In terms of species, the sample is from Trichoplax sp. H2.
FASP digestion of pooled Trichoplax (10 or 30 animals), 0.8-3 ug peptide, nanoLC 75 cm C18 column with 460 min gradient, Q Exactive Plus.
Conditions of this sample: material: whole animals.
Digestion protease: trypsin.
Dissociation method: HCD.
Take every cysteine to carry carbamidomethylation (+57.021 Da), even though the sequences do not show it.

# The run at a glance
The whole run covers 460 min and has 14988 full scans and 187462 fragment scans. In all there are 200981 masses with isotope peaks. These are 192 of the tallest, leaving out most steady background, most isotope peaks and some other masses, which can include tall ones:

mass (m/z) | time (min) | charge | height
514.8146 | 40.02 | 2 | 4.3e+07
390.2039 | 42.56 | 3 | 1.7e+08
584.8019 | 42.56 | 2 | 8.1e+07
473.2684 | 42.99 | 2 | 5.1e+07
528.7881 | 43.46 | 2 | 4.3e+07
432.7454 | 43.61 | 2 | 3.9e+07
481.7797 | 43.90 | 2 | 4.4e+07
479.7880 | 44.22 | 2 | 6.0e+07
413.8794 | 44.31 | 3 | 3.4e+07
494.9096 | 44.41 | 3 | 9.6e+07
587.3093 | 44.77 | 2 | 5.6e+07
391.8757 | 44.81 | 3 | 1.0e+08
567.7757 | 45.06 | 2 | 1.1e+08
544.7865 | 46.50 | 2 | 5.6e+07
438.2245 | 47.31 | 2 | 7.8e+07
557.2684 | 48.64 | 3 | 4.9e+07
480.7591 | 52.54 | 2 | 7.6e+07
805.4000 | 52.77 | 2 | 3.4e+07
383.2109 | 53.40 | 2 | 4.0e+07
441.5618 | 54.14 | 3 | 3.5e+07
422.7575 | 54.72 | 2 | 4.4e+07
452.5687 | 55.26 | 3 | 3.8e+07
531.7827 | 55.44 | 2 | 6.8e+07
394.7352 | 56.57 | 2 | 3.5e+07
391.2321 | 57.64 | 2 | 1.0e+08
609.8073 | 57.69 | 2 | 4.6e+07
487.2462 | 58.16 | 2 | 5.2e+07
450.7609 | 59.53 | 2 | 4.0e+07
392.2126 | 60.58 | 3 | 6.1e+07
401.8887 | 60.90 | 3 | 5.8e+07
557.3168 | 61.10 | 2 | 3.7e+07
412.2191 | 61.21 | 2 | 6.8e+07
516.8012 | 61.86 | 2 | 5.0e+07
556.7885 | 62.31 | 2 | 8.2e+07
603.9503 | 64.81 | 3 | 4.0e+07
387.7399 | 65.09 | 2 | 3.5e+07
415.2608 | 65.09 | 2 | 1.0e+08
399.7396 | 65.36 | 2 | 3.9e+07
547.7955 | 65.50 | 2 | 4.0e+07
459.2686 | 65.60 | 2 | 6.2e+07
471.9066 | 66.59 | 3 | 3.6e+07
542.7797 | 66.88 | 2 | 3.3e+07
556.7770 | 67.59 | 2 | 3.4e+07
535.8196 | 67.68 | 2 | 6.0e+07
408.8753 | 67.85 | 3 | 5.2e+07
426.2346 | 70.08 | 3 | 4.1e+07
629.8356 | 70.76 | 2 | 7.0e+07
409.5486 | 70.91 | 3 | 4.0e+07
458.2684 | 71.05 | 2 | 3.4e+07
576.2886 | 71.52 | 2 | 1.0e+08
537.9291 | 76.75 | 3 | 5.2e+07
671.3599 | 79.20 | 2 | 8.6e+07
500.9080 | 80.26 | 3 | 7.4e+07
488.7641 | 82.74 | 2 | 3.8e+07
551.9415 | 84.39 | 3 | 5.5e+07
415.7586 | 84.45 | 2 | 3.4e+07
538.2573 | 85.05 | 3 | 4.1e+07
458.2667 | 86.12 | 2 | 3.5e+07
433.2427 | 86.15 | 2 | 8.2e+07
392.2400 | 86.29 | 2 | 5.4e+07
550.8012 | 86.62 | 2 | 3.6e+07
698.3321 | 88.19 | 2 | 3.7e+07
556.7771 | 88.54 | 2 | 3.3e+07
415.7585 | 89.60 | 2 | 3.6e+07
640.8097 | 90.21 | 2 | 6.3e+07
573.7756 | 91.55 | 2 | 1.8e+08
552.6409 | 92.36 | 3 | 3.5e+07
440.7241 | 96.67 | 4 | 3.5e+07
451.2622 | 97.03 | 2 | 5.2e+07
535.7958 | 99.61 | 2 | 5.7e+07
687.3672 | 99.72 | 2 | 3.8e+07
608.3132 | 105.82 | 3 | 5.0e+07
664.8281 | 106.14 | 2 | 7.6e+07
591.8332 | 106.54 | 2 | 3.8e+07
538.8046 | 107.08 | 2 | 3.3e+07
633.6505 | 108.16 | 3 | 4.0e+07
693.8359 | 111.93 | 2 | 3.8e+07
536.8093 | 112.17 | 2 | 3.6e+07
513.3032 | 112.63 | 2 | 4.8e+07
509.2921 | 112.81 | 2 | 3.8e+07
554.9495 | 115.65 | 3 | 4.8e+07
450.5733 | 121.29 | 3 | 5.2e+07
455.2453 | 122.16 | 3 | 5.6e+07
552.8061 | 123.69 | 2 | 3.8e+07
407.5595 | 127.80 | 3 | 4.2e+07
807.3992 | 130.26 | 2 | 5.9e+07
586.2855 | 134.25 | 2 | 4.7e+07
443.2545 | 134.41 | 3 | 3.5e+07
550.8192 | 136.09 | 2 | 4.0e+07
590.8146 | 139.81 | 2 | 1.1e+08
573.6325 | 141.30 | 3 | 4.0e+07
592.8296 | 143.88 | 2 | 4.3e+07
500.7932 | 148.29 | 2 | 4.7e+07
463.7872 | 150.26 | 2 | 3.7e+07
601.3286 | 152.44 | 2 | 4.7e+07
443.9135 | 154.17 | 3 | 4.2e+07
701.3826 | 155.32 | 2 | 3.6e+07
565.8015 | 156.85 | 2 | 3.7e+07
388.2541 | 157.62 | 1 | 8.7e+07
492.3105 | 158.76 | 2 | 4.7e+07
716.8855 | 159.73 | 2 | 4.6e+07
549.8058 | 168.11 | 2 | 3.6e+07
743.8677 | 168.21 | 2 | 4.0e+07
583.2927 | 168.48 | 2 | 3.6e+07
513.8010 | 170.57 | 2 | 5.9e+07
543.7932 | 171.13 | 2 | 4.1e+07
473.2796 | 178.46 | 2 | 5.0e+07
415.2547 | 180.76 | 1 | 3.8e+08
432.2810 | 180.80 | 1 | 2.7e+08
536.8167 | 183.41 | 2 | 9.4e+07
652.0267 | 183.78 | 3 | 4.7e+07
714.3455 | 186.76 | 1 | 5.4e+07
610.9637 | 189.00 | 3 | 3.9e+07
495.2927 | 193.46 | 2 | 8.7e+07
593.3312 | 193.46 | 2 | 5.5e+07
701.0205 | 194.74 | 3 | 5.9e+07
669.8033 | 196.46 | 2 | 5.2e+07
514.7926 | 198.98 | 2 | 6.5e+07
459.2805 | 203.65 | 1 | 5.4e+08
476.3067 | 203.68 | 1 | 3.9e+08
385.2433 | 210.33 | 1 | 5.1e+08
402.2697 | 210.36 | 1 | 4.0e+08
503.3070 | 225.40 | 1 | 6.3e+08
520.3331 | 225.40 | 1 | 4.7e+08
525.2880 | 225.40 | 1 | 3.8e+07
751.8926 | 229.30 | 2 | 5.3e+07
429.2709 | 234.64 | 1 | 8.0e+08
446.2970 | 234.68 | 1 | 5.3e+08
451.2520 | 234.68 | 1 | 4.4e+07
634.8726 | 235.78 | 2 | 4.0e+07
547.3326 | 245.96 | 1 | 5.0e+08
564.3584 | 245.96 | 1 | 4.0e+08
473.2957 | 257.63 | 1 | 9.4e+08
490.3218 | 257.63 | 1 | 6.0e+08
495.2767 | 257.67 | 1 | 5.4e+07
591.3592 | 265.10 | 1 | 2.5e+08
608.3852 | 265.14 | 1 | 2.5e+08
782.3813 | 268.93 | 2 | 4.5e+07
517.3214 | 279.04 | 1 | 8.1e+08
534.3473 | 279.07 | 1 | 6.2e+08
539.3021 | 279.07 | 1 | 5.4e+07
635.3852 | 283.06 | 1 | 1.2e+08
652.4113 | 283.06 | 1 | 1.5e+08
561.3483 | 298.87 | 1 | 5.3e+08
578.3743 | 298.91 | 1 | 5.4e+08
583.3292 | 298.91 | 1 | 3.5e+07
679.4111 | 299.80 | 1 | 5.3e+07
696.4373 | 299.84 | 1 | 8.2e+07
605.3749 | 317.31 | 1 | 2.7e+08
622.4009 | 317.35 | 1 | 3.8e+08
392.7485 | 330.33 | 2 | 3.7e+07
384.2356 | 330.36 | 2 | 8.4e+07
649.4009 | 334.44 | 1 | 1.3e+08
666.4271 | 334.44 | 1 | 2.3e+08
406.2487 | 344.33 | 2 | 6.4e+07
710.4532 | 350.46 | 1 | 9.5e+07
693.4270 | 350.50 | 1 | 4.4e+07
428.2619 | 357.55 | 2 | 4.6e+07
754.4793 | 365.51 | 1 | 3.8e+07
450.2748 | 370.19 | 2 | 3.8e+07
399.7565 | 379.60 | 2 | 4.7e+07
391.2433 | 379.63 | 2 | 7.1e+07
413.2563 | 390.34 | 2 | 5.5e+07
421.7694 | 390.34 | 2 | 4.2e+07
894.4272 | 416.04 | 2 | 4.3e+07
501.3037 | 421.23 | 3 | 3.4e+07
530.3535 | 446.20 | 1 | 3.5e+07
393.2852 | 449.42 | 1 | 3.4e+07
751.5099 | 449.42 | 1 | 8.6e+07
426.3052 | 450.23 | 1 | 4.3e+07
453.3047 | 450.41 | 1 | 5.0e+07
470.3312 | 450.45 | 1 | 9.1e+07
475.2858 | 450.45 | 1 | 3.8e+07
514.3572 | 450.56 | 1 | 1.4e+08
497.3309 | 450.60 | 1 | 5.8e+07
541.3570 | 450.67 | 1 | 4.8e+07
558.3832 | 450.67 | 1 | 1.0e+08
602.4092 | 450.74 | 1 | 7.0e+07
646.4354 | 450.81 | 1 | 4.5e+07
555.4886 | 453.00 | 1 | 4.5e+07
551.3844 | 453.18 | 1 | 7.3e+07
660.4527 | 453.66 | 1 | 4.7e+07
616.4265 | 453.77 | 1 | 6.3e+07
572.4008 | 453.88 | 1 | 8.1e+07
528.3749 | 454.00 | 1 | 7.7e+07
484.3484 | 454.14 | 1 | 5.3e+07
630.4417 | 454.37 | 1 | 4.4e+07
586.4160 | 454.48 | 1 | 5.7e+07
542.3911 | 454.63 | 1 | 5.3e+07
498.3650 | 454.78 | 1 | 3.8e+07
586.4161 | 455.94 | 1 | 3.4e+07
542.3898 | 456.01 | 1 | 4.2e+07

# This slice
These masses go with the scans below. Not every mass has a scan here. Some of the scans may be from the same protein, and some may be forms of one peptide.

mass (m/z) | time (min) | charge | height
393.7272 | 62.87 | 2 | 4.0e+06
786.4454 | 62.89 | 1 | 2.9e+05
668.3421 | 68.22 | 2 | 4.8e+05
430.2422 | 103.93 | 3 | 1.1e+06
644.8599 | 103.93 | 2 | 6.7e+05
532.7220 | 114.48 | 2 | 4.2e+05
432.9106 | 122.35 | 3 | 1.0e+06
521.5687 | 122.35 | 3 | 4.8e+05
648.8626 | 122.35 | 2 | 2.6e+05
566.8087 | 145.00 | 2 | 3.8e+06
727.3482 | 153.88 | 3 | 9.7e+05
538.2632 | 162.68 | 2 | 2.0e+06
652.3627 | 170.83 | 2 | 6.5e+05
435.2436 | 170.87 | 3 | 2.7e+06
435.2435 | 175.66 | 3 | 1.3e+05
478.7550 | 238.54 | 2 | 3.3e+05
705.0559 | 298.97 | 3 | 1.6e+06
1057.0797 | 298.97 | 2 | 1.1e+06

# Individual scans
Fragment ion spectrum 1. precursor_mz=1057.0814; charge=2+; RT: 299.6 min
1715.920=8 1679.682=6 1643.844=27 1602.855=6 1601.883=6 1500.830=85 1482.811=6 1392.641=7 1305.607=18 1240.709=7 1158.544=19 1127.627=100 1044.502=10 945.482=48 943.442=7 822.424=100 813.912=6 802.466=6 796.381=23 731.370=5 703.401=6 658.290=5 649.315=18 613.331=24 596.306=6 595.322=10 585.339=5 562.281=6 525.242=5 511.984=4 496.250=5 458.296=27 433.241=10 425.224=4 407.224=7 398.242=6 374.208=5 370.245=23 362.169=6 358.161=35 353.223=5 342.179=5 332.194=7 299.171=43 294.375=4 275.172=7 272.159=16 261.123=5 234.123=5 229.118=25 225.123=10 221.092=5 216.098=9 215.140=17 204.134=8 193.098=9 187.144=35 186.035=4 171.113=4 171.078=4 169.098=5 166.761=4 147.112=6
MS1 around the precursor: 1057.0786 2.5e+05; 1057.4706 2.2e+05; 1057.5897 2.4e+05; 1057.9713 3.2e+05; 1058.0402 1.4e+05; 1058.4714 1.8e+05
Likeliest peptide: AVAGVNTPYIPIDVSASPLTK
Confidence: 0.99
From: AB hydrolase-1 domain-containing protein (TRIADDRAFT_64238, B3S705, Trichoplax adhaerens)
What each peak is: 147.112 y_1, 171.113 b_2, 299.171 b_4, 342.179 int(AGVN), 362.169 int(TPY), 370.245 a_5, 374.208 int(PYI), 398.242 b_5, 458.296 y_4, 585.339 a_7, 595.322 b_7-H2O, 596.306 b_7-NH3, 613.331 b_7, 703.401 y_7, 802.466 y_8, 1127.627 y_11, 1240.709 y_12, 1482.811 y_14-H2O, 1500.830 y_14, 1601.883 y_15, 1715.920 y_16

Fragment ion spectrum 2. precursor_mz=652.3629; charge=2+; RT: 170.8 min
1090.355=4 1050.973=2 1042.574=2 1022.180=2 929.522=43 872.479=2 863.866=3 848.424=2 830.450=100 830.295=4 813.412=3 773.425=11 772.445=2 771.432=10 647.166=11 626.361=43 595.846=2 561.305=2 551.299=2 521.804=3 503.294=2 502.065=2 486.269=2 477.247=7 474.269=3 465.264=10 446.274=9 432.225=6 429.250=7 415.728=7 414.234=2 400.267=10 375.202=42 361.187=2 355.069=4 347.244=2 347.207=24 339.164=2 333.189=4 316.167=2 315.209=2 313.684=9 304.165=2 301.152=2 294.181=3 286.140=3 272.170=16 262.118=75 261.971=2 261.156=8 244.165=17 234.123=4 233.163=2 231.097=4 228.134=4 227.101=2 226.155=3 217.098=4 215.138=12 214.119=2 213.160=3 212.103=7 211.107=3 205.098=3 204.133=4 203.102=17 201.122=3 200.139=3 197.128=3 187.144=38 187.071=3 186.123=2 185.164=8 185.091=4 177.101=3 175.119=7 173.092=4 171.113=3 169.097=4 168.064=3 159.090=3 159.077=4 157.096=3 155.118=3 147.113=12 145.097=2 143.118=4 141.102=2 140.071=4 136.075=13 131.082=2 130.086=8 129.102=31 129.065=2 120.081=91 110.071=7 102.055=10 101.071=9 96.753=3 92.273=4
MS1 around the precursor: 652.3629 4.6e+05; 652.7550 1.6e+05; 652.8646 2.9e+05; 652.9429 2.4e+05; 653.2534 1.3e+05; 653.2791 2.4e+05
Likeliest peptide: GGFLVGFPEKPR
Confidence: 0.99
From: AB hydrolase-1 domain-containing protein (TRIADDRAFT_64238, B3S705, Trichoplax adhaerens)
What each peak is: 102.055 immonium E, 120.081 immonium F, 129.102 int(VG-CO), 157.096 int(VG), 175.119 y_1, 177.101 int(GF-CO), 185.164 int(LV-CO), 205.098 int(GF), 213.160 int(LV), 226.155 int(KP), 227.101 int(PE), 234.123 a_3, 262.118 b_3, 272.170 y_2, 304.165 int(VGF), 347.207 a_4, 375.202 b_4, 400.267 y_3, 415.728 y_7^2+, 446.274 a_5, 465.264 y_8^2+, 474.269 b_5, 521.804 y_9^2+, 626.361 y_5, 773.425 y_6, 830.450 y_7, 929.522 y_8

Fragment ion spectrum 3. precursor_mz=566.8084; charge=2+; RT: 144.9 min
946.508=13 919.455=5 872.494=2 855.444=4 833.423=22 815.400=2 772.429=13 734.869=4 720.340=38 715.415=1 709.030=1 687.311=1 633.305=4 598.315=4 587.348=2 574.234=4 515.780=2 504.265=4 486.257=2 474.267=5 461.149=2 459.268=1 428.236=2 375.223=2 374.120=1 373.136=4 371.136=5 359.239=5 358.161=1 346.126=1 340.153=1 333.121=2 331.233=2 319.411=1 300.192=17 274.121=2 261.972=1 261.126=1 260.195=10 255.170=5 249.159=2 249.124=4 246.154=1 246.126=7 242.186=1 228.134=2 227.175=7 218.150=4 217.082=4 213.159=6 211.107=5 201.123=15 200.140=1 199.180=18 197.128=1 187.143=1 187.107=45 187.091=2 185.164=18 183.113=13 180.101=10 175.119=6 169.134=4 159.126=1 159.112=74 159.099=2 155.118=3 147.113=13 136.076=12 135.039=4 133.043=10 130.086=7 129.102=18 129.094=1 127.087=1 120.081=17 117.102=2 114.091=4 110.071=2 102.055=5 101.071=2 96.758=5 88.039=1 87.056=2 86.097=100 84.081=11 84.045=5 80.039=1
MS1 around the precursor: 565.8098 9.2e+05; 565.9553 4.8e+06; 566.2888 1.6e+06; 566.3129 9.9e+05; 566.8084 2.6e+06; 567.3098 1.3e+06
Likeliest peptide: SVILSEEDLK
Confidence: 0.99
From: AB hydrolase-1 domain-containing protein (TRIADDRAFT_64238, B3S705, Trichoplax adhaerens)
What each peak is: 84.045 immonium E-H2O, 84.081 immonium K-NH3, 86.097 immonium L/I, 88.039 immonium D, 102.055 immonium E, 129.102 y_1-H2O, 130.086 y_1-NH3, 147.113 y_1, 159.112 a_2, 183.113 int(LS-H2O), 187.107 b_2, 199.180 int(IL-CO), 201.123 int(LS), 217.082 int(SE), 227.175 int(IL), 242.186 y_2-H2O, 260.195 y_2, 300.192 b_3, 346.126 int(SEE), 358.161 int(EDL), 374.120 int(EED), 375.223 y_3, 461.149 int(SEED), 486.257 y_4-H2O, 504.265 y_4, 633.305 y_5, 720.340 y_6, 833.423 y_7, 946.508 y_8
Likely also present: VLM[+15.9949]GQIDLAR (2+), giving 175.119 y_1, 213.159 b_2, 246.154 y_2, 359.239 y_3, 474.267 y_4, 587.348 y_5, 772.429 y_7

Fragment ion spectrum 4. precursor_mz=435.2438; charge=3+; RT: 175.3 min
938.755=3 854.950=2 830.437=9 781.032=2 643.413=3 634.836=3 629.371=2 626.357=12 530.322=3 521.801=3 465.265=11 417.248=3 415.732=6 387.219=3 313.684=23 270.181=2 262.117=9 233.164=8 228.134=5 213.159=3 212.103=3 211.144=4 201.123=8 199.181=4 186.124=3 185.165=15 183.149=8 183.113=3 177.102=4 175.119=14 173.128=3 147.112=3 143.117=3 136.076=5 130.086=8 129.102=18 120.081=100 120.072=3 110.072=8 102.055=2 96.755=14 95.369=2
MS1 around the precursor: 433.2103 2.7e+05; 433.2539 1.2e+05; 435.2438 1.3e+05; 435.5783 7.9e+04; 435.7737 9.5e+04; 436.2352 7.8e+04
Same neutral mass as scan 2, at another charge, but 4 min later. The peaks in common include scan 2's b_3, y_1, y_5, y_7, y_7^2+, y_8^2+ and y_9^2+.
Likeliest peptide: GGFLVGFPEKPR
Confidence: 0.99
From: AB hydrolase-1 domain-containing protein (TRIADDRAFT_64238, B3S705, Trichoplax adhaerens)
What each peak is: 102.055 immonium E, 120.081 immonium F, 175.119 y_1, 185.165 int(LV-CO), 213.159 int(LV), 262.117 b_3, 270.181 int(LVG), 313.684 y_5^2+, 387.219 y_6^2+, 415.732 y_7^2+, 417.248 int(GFLV), 465.265 y_8^2+, 521.801 y_9^2+, 626.357 y_5, 830.437 y_7

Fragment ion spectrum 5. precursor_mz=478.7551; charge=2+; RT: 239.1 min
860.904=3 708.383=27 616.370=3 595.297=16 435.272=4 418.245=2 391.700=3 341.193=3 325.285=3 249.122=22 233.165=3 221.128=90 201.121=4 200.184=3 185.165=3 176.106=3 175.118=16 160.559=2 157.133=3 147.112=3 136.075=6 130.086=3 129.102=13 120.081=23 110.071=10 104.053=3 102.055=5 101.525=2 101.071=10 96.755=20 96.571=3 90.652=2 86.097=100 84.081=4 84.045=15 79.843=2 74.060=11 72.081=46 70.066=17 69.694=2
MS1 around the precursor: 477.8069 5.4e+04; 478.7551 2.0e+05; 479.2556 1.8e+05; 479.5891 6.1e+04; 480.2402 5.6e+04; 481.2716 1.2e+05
Likeliest peptide: TFLCLFR
Confidence: 0.95
From: AB hydrolase-1 domain-containing protein (TRIADDRAFT_64238, B3S705, Trichoplax adhaerens)
What each peak is: 74.060 a_1, 86.097 immonium L/I, 120.081 immonium F, 175.118 y_1, 221.128 a_2, 249.122 b_2, 418.245 y_3-NH3, 435.272 y_3, 595.297 y_4, 708.383 y_5

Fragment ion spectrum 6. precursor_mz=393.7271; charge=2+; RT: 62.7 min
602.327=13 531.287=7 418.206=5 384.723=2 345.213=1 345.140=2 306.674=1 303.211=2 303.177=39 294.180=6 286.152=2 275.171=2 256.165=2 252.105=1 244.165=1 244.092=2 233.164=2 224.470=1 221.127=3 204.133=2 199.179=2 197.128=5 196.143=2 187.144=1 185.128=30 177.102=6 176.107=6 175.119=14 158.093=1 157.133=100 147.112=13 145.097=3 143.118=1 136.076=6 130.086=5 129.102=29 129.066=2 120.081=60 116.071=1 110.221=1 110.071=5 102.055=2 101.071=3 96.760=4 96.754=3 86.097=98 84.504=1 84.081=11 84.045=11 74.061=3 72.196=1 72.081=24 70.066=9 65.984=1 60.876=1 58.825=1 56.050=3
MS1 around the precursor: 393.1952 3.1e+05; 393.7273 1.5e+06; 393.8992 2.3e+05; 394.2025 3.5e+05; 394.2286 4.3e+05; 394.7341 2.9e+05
Likeliest peptide: AIALDQR
Confidence: 0.99
From: AB hydrolase-1 domain-containing protein (TRIADDRAFT_64238, B3S705, Trichoplax adhaerens)
What each peak is: 84.045 immonium Q-NH3, 86.097 immonium L/I, 101.071 immonium Q, 157.133 a_2, 158.093 y_1-NH3, 175.119 y_1, 185.128 b_2, 244.092 int(DQ), 256.165 b_3, 286.152 y_2-NH3, 303.177 y_2, 384.723 precursor-H2O^2+, 418.206 y_3, 531.287 y_4, 602.327 y_5

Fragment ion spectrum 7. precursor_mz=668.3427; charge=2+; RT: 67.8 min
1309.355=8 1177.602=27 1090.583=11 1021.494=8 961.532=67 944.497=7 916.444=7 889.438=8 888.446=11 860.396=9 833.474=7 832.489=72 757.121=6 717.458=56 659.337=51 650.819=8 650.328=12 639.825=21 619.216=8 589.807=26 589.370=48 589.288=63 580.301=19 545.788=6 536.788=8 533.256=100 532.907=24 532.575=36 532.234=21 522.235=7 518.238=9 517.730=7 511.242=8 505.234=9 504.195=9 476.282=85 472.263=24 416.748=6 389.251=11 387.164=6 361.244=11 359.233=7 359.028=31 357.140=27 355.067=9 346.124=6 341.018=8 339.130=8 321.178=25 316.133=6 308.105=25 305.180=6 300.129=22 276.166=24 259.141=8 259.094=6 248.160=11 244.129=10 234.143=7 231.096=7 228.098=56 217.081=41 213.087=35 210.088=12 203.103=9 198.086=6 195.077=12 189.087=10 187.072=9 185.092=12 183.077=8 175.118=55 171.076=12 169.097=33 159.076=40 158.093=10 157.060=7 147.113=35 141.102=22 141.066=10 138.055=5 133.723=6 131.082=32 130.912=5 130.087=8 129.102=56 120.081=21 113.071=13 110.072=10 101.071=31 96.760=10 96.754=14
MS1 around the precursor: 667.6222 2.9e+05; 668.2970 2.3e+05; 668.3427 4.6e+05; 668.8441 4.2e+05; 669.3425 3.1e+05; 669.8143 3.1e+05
Likeliest peptide: GTSEEDKLSLTR
Confidence: 0.99
From: AB hydrolase-1 domain-containing protein (TRIADDRAFT_64238, B3S705, Trichoplax adhaerens)
What each peak is: 131.082 a_2, 141.066 b_2-H2O, 158.093 y_1-NH3, 159.076 b_2, 171.076 int(TS-H2O), 175.118 y_1, 189.087 int(TS), 217.081 int(SE), 228.098 b_3-H2O, 231.096 int(EE-CO), 244.129 int(DK), 259.094 int(EE), 259.141 y_2-NH3, 276.166 y_2, 346.124 int(SEE), 357.140 b_4-H2O, 359.233 y_6^2+, 389.251 y_3, 416.748 y_7^2+, 472.263 y_8-H2O^2+, 476.282 y_4, 504.195 b_5, 536.788 y_9-H2O^2+, 545.788 y_9^2+, 580.301 y_10-H2O^2+, 589.370 y_5, 619.216 b_6, 639.825 y_11^2+, 659.337 precursor-H2O^2+, 717.458 y_6, 832.489 y_7, 860.396 b_8, 944.497 y_8-NH3, 961.532 y_8, 1090.583 y_9, 1177.602 y_10

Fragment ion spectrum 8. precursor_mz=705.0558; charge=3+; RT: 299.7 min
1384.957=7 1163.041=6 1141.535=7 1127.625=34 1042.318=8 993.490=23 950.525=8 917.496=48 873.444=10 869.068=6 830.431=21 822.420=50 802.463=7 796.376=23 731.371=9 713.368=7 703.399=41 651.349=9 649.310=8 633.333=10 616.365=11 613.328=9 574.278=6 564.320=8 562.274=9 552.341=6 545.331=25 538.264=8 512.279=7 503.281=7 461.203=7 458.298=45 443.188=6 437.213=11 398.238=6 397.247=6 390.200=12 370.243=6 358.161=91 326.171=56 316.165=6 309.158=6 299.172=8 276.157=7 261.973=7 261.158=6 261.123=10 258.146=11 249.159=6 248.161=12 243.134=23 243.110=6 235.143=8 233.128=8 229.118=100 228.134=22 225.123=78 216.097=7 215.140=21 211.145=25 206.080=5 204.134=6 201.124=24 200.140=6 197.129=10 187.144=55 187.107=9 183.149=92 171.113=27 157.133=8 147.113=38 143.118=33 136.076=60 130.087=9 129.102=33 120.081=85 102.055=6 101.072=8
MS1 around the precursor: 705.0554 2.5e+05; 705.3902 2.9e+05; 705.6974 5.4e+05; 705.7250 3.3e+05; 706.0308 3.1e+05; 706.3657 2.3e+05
Same neutral mass as scan 1, in a different charge state and at about the same time. Shared peaks include that scan's b_4, b_5, b_7, y_1, y_4, y_7, y_8 and y_11.
Likeliest peptide: AVAGVNTPYIPIDVSASPLTK
Confidence: 0.99
From: AB hydrolase-1 domain-containing protein (TRIADDRAFT_64238, B3S705, Trichoplax adhaerens)
What each peak is: 129.102 y_1-H2O, 130.087 y_1-NH3, 136.076 immonium Y, 143.118 a_2, 147.113 y_1, 171.113 b_2, 228.134 int(VAG), 248.161 y_2, 258.146 int(VSA), 299.172 b_4, 326.171 int(PID), 370.243 a_5, 398.238 b_5, 458.298 y_4, 512.279 b_6, 545.331 y_5, 564.320 y_11^2+, 613.328 b_7, 616.365 y_6, 703.399 y_7, 802.463 y_8, 873.444 b_9, 917.496 y_9, 1127.625 y_11

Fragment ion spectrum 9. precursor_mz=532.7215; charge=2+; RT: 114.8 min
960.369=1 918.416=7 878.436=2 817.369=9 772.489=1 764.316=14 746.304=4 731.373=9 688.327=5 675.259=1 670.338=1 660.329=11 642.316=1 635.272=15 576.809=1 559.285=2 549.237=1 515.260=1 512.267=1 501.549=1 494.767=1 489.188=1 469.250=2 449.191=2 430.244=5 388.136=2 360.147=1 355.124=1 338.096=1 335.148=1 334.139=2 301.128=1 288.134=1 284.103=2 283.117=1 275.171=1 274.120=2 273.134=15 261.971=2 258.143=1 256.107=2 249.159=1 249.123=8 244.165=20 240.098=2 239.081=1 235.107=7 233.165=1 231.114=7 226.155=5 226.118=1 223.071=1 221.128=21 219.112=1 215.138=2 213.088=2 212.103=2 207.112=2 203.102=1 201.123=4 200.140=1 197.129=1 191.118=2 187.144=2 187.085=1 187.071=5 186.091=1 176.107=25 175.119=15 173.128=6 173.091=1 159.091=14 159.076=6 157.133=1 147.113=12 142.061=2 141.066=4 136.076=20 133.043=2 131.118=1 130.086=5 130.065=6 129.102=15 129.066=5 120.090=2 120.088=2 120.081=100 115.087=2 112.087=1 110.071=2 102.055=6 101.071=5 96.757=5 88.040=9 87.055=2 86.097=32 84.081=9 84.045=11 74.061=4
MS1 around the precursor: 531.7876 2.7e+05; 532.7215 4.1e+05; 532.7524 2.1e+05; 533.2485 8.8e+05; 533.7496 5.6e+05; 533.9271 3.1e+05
Likeliest peptide: NWEWNCR
Confidence: 0.99
From: AB hydrolase-1 domain-containing protein (TRIADDRAFT_64238, B3S705, Trichoplax adhaerens)
What each peak is: 84.045 immonium E-H2O, 87.055 a_1, 102.055 immonium E, 112.087 immonium R-NH3, 133.043 immonium C(cam), 159.091 immonium W, 175.119 y_1, 273.134 a_2, 283.117 b_2-H2O, 284.103 b_2-NH3, 301.128 b_2, 335.148 y_2, 449.191 y_3, 635.272 y_4, 746.304 y_5-H2O, 764.316 y_5
Likely also present: FTEEEWPK (2+), giving 147.113 y_1, 244.165 y_2, 249.123 b_2, 430.244 y_3, 559.285 y_4, 688.327 y_5, 817.369 y_6, 918.416 y_7

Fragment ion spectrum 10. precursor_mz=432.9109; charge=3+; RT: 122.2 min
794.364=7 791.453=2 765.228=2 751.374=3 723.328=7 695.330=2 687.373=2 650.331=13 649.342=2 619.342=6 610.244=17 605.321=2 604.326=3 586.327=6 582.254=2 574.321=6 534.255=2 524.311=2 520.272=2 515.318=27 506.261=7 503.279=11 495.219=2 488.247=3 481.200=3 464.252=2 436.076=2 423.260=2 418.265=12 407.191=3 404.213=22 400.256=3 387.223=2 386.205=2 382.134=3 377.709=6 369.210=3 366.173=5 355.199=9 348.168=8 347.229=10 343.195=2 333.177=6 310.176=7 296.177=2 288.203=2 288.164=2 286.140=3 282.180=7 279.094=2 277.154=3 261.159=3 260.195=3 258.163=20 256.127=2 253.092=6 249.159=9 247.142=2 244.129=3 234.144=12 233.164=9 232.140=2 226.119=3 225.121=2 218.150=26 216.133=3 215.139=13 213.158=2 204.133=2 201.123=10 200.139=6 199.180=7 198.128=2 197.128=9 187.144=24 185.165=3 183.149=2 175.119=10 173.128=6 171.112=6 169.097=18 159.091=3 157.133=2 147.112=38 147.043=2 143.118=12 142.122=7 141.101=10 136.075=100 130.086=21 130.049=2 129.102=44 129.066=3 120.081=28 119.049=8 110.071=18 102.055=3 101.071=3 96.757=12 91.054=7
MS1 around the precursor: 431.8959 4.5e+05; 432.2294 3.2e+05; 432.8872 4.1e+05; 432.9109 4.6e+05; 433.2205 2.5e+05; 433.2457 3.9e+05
Likeliest peptide: YDKVLYPALSK
Confidence: 0.99
From: AB hydrolase-1 domain-containing protein (TRIADDRAFT_64238, B3S705, Trichoplax adhaerens)
What each peak is: 129.102 y_1-H2O, 130.086 y_1-NH3, 136.075 immonium Y, 147.112 y_1, 201.123 y_4-NH3^2+, 216.133 y_2-H2O, 234.144 y_2, 249.159 y_5-H2O^2+, 258.163 y_5^2+, 279.094 b_2, 282.180 int(PAL), 310.176 b_5^2+, 343.195 int(DKV), 347.229 y_3, 369.210 int(PALS), 400.256 y_4-H2O, 407.191 b_3, 418.265 y_4, 488.247 b_4-H2O, 506.261 b_4, 515.318 y_5, 619.342 b_5
Likely also present: DIHDELAVADAK (3+), giving 218.150 y_2, 333.177 y_3, 404.213 y_4, 481.200 b_4, 503.279 y_5, 574.321 y_6, 610.244 b_5, 723.328 b_6, 794.364 b_7

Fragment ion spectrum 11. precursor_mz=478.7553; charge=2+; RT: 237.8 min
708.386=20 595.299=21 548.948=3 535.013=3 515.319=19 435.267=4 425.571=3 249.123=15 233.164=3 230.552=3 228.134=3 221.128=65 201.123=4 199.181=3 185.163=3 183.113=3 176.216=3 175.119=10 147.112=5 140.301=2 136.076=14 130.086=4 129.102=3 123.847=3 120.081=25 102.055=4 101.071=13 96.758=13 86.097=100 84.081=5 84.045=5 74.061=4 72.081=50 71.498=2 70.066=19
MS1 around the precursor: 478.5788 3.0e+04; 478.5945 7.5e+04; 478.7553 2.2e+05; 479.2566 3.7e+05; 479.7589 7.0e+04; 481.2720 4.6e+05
Same precursor as scan 5. The peaks in common include scan 5's b_2, y_1, y_3, y_4 and y_5.
Likeliest peptide: TFLCLFR
Confidence: 0.95
From: AB hydrolase-1 domain-containing protein (TRIADDRAFT_64238, B3S705, Trichoplax adhaerens)
What each peak is: 74.061 a_1, 86.097 immonium L/I, 120.081 immonium F, 175.119 y_1, 221.128 a_2, 249.123 b_2, 435.267 y_3, 595.299 y_4, 708.386 y_5

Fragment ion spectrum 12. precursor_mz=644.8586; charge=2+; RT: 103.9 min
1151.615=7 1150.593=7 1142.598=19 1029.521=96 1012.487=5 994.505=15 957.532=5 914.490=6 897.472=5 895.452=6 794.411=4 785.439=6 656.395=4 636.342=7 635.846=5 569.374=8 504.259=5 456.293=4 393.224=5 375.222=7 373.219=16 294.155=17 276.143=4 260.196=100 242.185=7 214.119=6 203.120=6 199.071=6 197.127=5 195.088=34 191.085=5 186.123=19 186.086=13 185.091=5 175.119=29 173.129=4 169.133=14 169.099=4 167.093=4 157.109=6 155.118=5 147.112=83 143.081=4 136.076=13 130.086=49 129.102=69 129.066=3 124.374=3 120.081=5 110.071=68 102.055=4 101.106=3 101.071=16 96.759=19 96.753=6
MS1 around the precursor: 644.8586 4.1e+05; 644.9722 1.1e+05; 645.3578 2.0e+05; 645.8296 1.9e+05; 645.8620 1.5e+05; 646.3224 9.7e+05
Compared with scan 3, the neutral mass is about 156.10 Da heavier. The peaks in common include scan 3's y_1, y_2, y_3 and y_4. Moved by the same mass: scan 3's b_3 to 456.293 (b_4 here).
Likeliest peptide: RSVILSEEDLK
Confidence: 0.99
From: AB hydrolase-1 domain-containing protein (TRIADDRAFT_64238, B3S705, Trichoplax adhaerens)
What each peak is: 101.106 immonium K, 102.055 immonium E, 129.102 y_1-H2O, 130.086 y_1-NH3, 147.112 y_1, 242.185 y_2-H2O, 260.196 y_2, 375.222 y_3, 393.224 b_7^2+, 456.293 b_4, 504.259 y_4, 569.374 b_5, 635.846 precursor-H2O^2+, 636.342 precursor-NH3^2+, 656.395 b_6, 785.439 b_7, 897.472 b_8-NH3, 914.490 b_8, 1012.487 b_9-NH3, 1029.521 b_9, 1142.598 b_10

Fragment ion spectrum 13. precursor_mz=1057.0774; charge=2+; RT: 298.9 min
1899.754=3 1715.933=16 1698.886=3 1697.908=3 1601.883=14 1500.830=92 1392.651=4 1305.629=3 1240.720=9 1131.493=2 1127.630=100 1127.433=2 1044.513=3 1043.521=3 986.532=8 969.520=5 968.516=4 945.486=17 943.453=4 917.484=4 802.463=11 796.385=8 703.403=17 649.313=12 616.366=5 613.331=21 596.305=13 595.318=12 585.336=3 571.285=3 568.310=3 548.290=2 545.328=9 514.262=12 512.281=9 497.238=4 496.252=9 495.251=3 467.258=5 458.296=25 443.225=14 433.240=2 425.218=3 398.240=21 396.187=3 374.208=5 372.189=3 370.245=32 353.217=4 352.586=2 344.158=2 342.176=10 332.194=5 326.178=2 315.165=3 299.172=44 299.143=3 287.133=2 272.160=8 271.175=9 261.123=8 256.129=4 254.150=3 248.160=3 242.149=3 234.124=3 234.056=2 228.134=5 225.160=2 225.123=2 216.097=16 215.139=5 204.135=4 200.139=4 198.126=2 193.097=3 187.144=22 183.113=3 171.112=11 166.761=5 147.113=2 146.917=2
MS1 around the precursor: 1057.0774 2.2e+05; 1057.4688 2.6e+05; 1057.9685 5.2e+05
The same neutral mass as scan 8, in a different charge state. Recurring here: scan 8's y_2, y_4, y_5, y_6, y_7, y_8, y_9 and y_11.
Likeliest peptide: AVAGVNTPYIPIDVSASPLTK
Confidence: 0.99
From: AB hydrolase-1 domain-containing protein (TRIADDRAFT_64238, B3S705, Trichoplax adhaerens)
What each peak is: 147.113 y_1, 171.112 b_2, 187.144 int(LT-CO), 215.139 int(LT), 216.097 int(NT), 228.134 int(VAG), 242.149 b_3, 248.160 y_2, 256.129 int(ASP), 261.123 int(PY), 271.175 a_4, 299.172 b_4, 315.165 int(VNT), 342.176 int(AGVN), 370.245 a_5, 372.189 int(GVNT), 374.208 int(PYI), 398.240 b_5, 458.296 y_4, 495.251 b_6-NH3, 512.281 b_6, 545.328 y_5, 585.336 a_7, 595.318 b_7-H2O, 596.305 b_7-NH3, 613.331 b_7, 616.366 y_6, 703.403 y_7, 802.463 y_8, 917.484 y_9, 968.516 b_10-H2O, 986.532 b_10, 1127.630 y_11, 1240.720 y_12, 1500.830 y_14, 1601.883 y_15, 1697.908 y_16-H2O, 1698.886 y_16-NH3, 1715.933 y_16

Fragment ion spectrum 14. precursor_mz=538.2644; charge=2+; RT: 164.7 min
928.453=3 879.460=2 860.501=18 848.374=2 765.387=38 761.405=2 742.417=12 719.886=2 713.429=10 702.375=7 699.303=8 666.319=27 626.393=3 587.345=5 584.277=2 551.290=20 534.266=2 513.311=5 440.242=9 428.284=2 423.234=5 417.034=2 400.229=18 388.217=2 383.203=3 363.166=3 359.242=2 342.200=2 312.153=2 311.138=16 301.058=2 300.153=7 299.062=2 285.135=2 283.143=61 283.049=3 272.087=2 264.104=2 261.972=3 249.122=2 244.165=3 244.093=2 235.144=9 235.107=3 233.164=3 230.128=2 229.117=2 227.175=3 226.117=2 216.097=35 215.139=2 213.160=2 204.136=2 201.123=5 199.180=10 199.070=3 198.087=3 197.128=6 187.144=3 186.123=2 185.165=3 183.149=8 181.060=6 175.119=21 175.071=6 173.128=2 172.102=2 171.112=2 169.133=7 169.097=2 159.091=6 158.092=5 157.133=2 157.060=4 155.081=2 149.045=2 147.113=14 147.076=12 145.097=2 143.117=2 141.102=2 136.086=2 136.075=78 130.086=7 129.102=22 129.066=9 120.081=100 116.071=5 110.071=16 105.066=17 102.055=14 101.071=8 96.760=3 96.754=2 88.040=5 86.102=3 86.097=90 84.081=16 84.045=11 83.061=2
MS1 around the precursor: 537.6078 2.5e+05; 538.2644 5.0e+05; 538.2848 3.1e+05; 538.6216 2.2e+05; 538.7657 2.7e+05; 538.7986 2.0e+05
Likeliest peptide: FYVDQFTR
Confidence: 0.99
From: AB hydrolase-1 domain-containing protein (TRIADDRAFT_64238, B3S705, Trichoplax adhaerens)
What each peak is: 84.045 immonium Q-NH3, 88.040 immonium D, 101.071 immonium Q, 120.081 immonium F, 136.075 immonium Y, 158.092 y_1-NH3, 175.119 y_1, 216.097 int(DQ-CO), 244.093 int(DQ), 249.122 int(FT), 283.143 a_2, 311.138 b_2, 423.234 y_3, 534.266 y_4-NH3, 551.290 y_4, 666.319 y_5, 765.387 y_6, 928.453 y_7
Likely also present: SREPNDPIDIDLAR (3+), giving 359.242 y_3, 584.277 b_5, 699.303 b_6, 702.375 y_6

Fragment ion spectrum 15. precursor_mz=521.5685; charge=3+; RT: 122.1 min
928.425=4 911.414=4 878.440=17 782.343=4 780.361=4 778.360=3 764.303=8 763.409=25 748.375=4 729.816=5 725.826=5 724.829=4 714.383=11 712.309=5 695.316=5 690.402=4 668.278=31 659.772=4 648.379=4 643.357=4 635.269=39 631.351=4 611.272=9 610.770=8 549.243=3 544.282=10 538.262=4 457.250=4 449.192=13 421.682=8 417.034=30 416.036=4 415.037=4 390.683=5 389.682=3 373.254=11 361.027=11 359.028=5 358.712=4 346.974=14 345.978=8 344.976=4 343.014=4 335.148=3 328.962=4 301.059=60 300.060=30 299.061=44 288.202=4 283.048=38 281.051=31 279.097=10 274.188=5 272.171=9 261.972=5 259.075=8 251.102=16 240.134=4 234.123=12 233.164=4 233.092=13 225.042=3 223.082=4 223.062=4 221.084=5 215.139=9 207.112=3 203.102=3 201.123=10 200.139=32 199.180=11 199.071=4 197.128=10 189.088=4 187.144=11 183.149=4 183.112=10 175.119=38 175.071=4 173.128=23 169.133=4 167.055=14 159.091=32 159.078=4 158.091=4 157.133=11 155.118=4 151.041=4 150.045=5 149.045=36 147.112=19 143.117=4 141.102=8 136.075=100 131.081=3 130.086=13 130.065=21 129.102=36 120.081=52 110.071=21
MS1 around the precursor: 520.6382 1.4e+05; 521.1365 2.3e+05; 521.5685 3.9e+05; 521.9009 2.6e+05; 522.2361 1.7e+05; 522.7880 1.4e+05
Against scan 9, the neutral mass is about 498.26 Da heavier. The peaks in common include that scan's y_1, y_2, y_3, y_4 and y_5.
Likeliest peptide: NLDRNWEWNCR
Confidence: 0.99
From: AB hydrolase-1 domain-containing protein (TRIADDRAFT_64238, B3S705, Trichoplax adhaerens)
What each peak is: 158.091 y_1-NH3, 159.091 immonium W, 175.119 y_1, 200.139 a_2, 335.148 y_2, 449.192 y_3, 549.243 b_8-NH3^2+, 610.770 y_8^2+, 611.272 y_8^2+ isotope, 635.269 y_4, 659.772 y_9-NH3^2+, 668.278 y_9^2+, 724.829 y_10^2+, 764.303 y_5, 782.343 b_6-NH3, 928.425 b_7

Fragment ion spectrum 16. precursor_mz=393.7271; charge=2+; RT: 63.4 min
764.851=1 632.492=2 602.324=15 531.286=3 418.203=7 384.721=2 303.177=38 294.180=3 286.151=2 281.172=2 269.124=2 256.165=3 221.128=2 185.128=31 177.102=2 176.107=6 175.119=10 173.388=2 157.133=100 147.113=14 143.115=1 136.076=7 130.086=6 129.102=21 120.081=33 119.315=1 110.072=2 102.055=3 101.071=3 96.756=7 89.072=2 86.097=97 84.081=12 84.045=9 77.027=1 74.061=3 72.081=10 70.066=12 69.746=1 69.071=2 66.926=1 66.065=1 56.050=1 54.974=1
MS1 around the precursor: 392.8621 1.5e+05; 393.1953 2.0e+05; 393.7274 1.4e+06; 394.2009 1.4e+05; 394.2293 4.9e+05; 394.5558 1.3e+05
The same precursor as scan 6. The peaks in common include that scan's b_2, b_3, y_1, y_2, y_3, y_4 and y_5.
Likeliest peptide: AIALDQR
Confidence: 0.99
From: AB hydrolase-1 domain-containing protein (TRIADDRAFT_64238, B3S705, Trichoplax adhaerens)
What each peak is: 84.045 immonium Q-NH3, 86.097 immonium L/I, 101.071 immonium Q, 157.133 a_2, 175.119 y_1, 185.128 b_2, 256.165 b_3, 286.151 y_2-NH3, 303.177 y_2, 384.721 precursor-H2O^2+, 418.203 y_3, 531.286 y_4, 602.324 y_5

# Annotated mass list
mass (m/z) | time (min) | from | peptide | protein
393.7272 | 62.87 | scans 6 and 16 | AIALDQR | AB hydrolase-1 domain-containing protein (B3S705)
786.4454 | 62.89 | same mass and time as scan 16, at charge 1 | AIALDQR | AB hydrolase-1 domain-containing protein (B3S705)
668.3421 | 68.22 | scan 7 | GTSEEDKLSLTR | AB hydrolase-1 domain-containing protein (B3S705)
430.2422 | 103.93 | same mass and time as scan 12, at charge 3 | RSVILSEEDLK | AB hydrolase-1 domain-containing protein (B3S705)
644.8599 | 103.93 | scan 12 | RSVILSEEDLK | AB hydrolase-1 domain-containing protein (B3S705)
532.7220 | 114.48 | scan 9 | NWEWNCR | AB hydrolase-1 domain-containing protein (B3S705)
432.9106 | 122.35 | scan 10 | YDKVLYPALSK | AB hydrolase-1 domain-containing protein (B3S705)
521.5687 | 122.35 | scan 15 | NLDRNWEWNCR | AB hydrolase-1 domain-containing protein (B3S705)
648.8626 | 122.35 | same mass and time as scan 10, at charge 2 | YDKVLYPALSK | AB hydrolase-1 domain-containing protein (B3S705)
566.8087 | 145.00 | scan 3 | SVILSEEDLK | AB hydrolase-1 domain-containing protein (B3S705)
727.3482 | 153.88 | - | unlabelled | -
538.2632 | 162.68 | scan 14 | FYVDQFTR | AB hydrolase-1 domain-containing protein (B3S705)
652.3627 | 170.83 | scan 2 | GGFLVGFPEKPR | AB hydrolase-1 domain-containing protein (B3S705)
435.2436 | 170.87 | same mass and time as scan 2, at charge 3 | GGFLVGFPEKPR | AB hydrolase-1 domain-containing protein (B3S705)
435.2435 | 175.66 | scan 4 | GGFLVGFPEKPR | AB hydrolase-1 domain-containing protein (B3S705)
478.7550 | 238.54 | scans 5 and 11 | TFLCLFR | AB hydrolase-1 domain-containing protein (B3S705)
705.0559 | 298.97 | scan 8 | AVAGVNTPYIPIDVSASPLTK | AB hydrolase-1 domain-containing protein (B3S705)
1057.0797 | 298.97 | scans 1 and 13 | AVAGVNTPYIPIDVSASPLTK | AB hydrolase-1 domain-containing protein (B3S705)

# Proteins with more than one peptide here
- Scans 1, 2, 3, 4, 5, 6, 7, 8, 9, 10, 11, 12, 13, 14, 15 and 16: 11 peptides of AB hydrolase-1 domain-containing protein (TRIADDRAFT_64238, B3S705, Trichoplax adhaerens). These scans cover residues 288-294, 354-374, 405-423, 434-464, 476-486 and 500-510 of its 559 residues.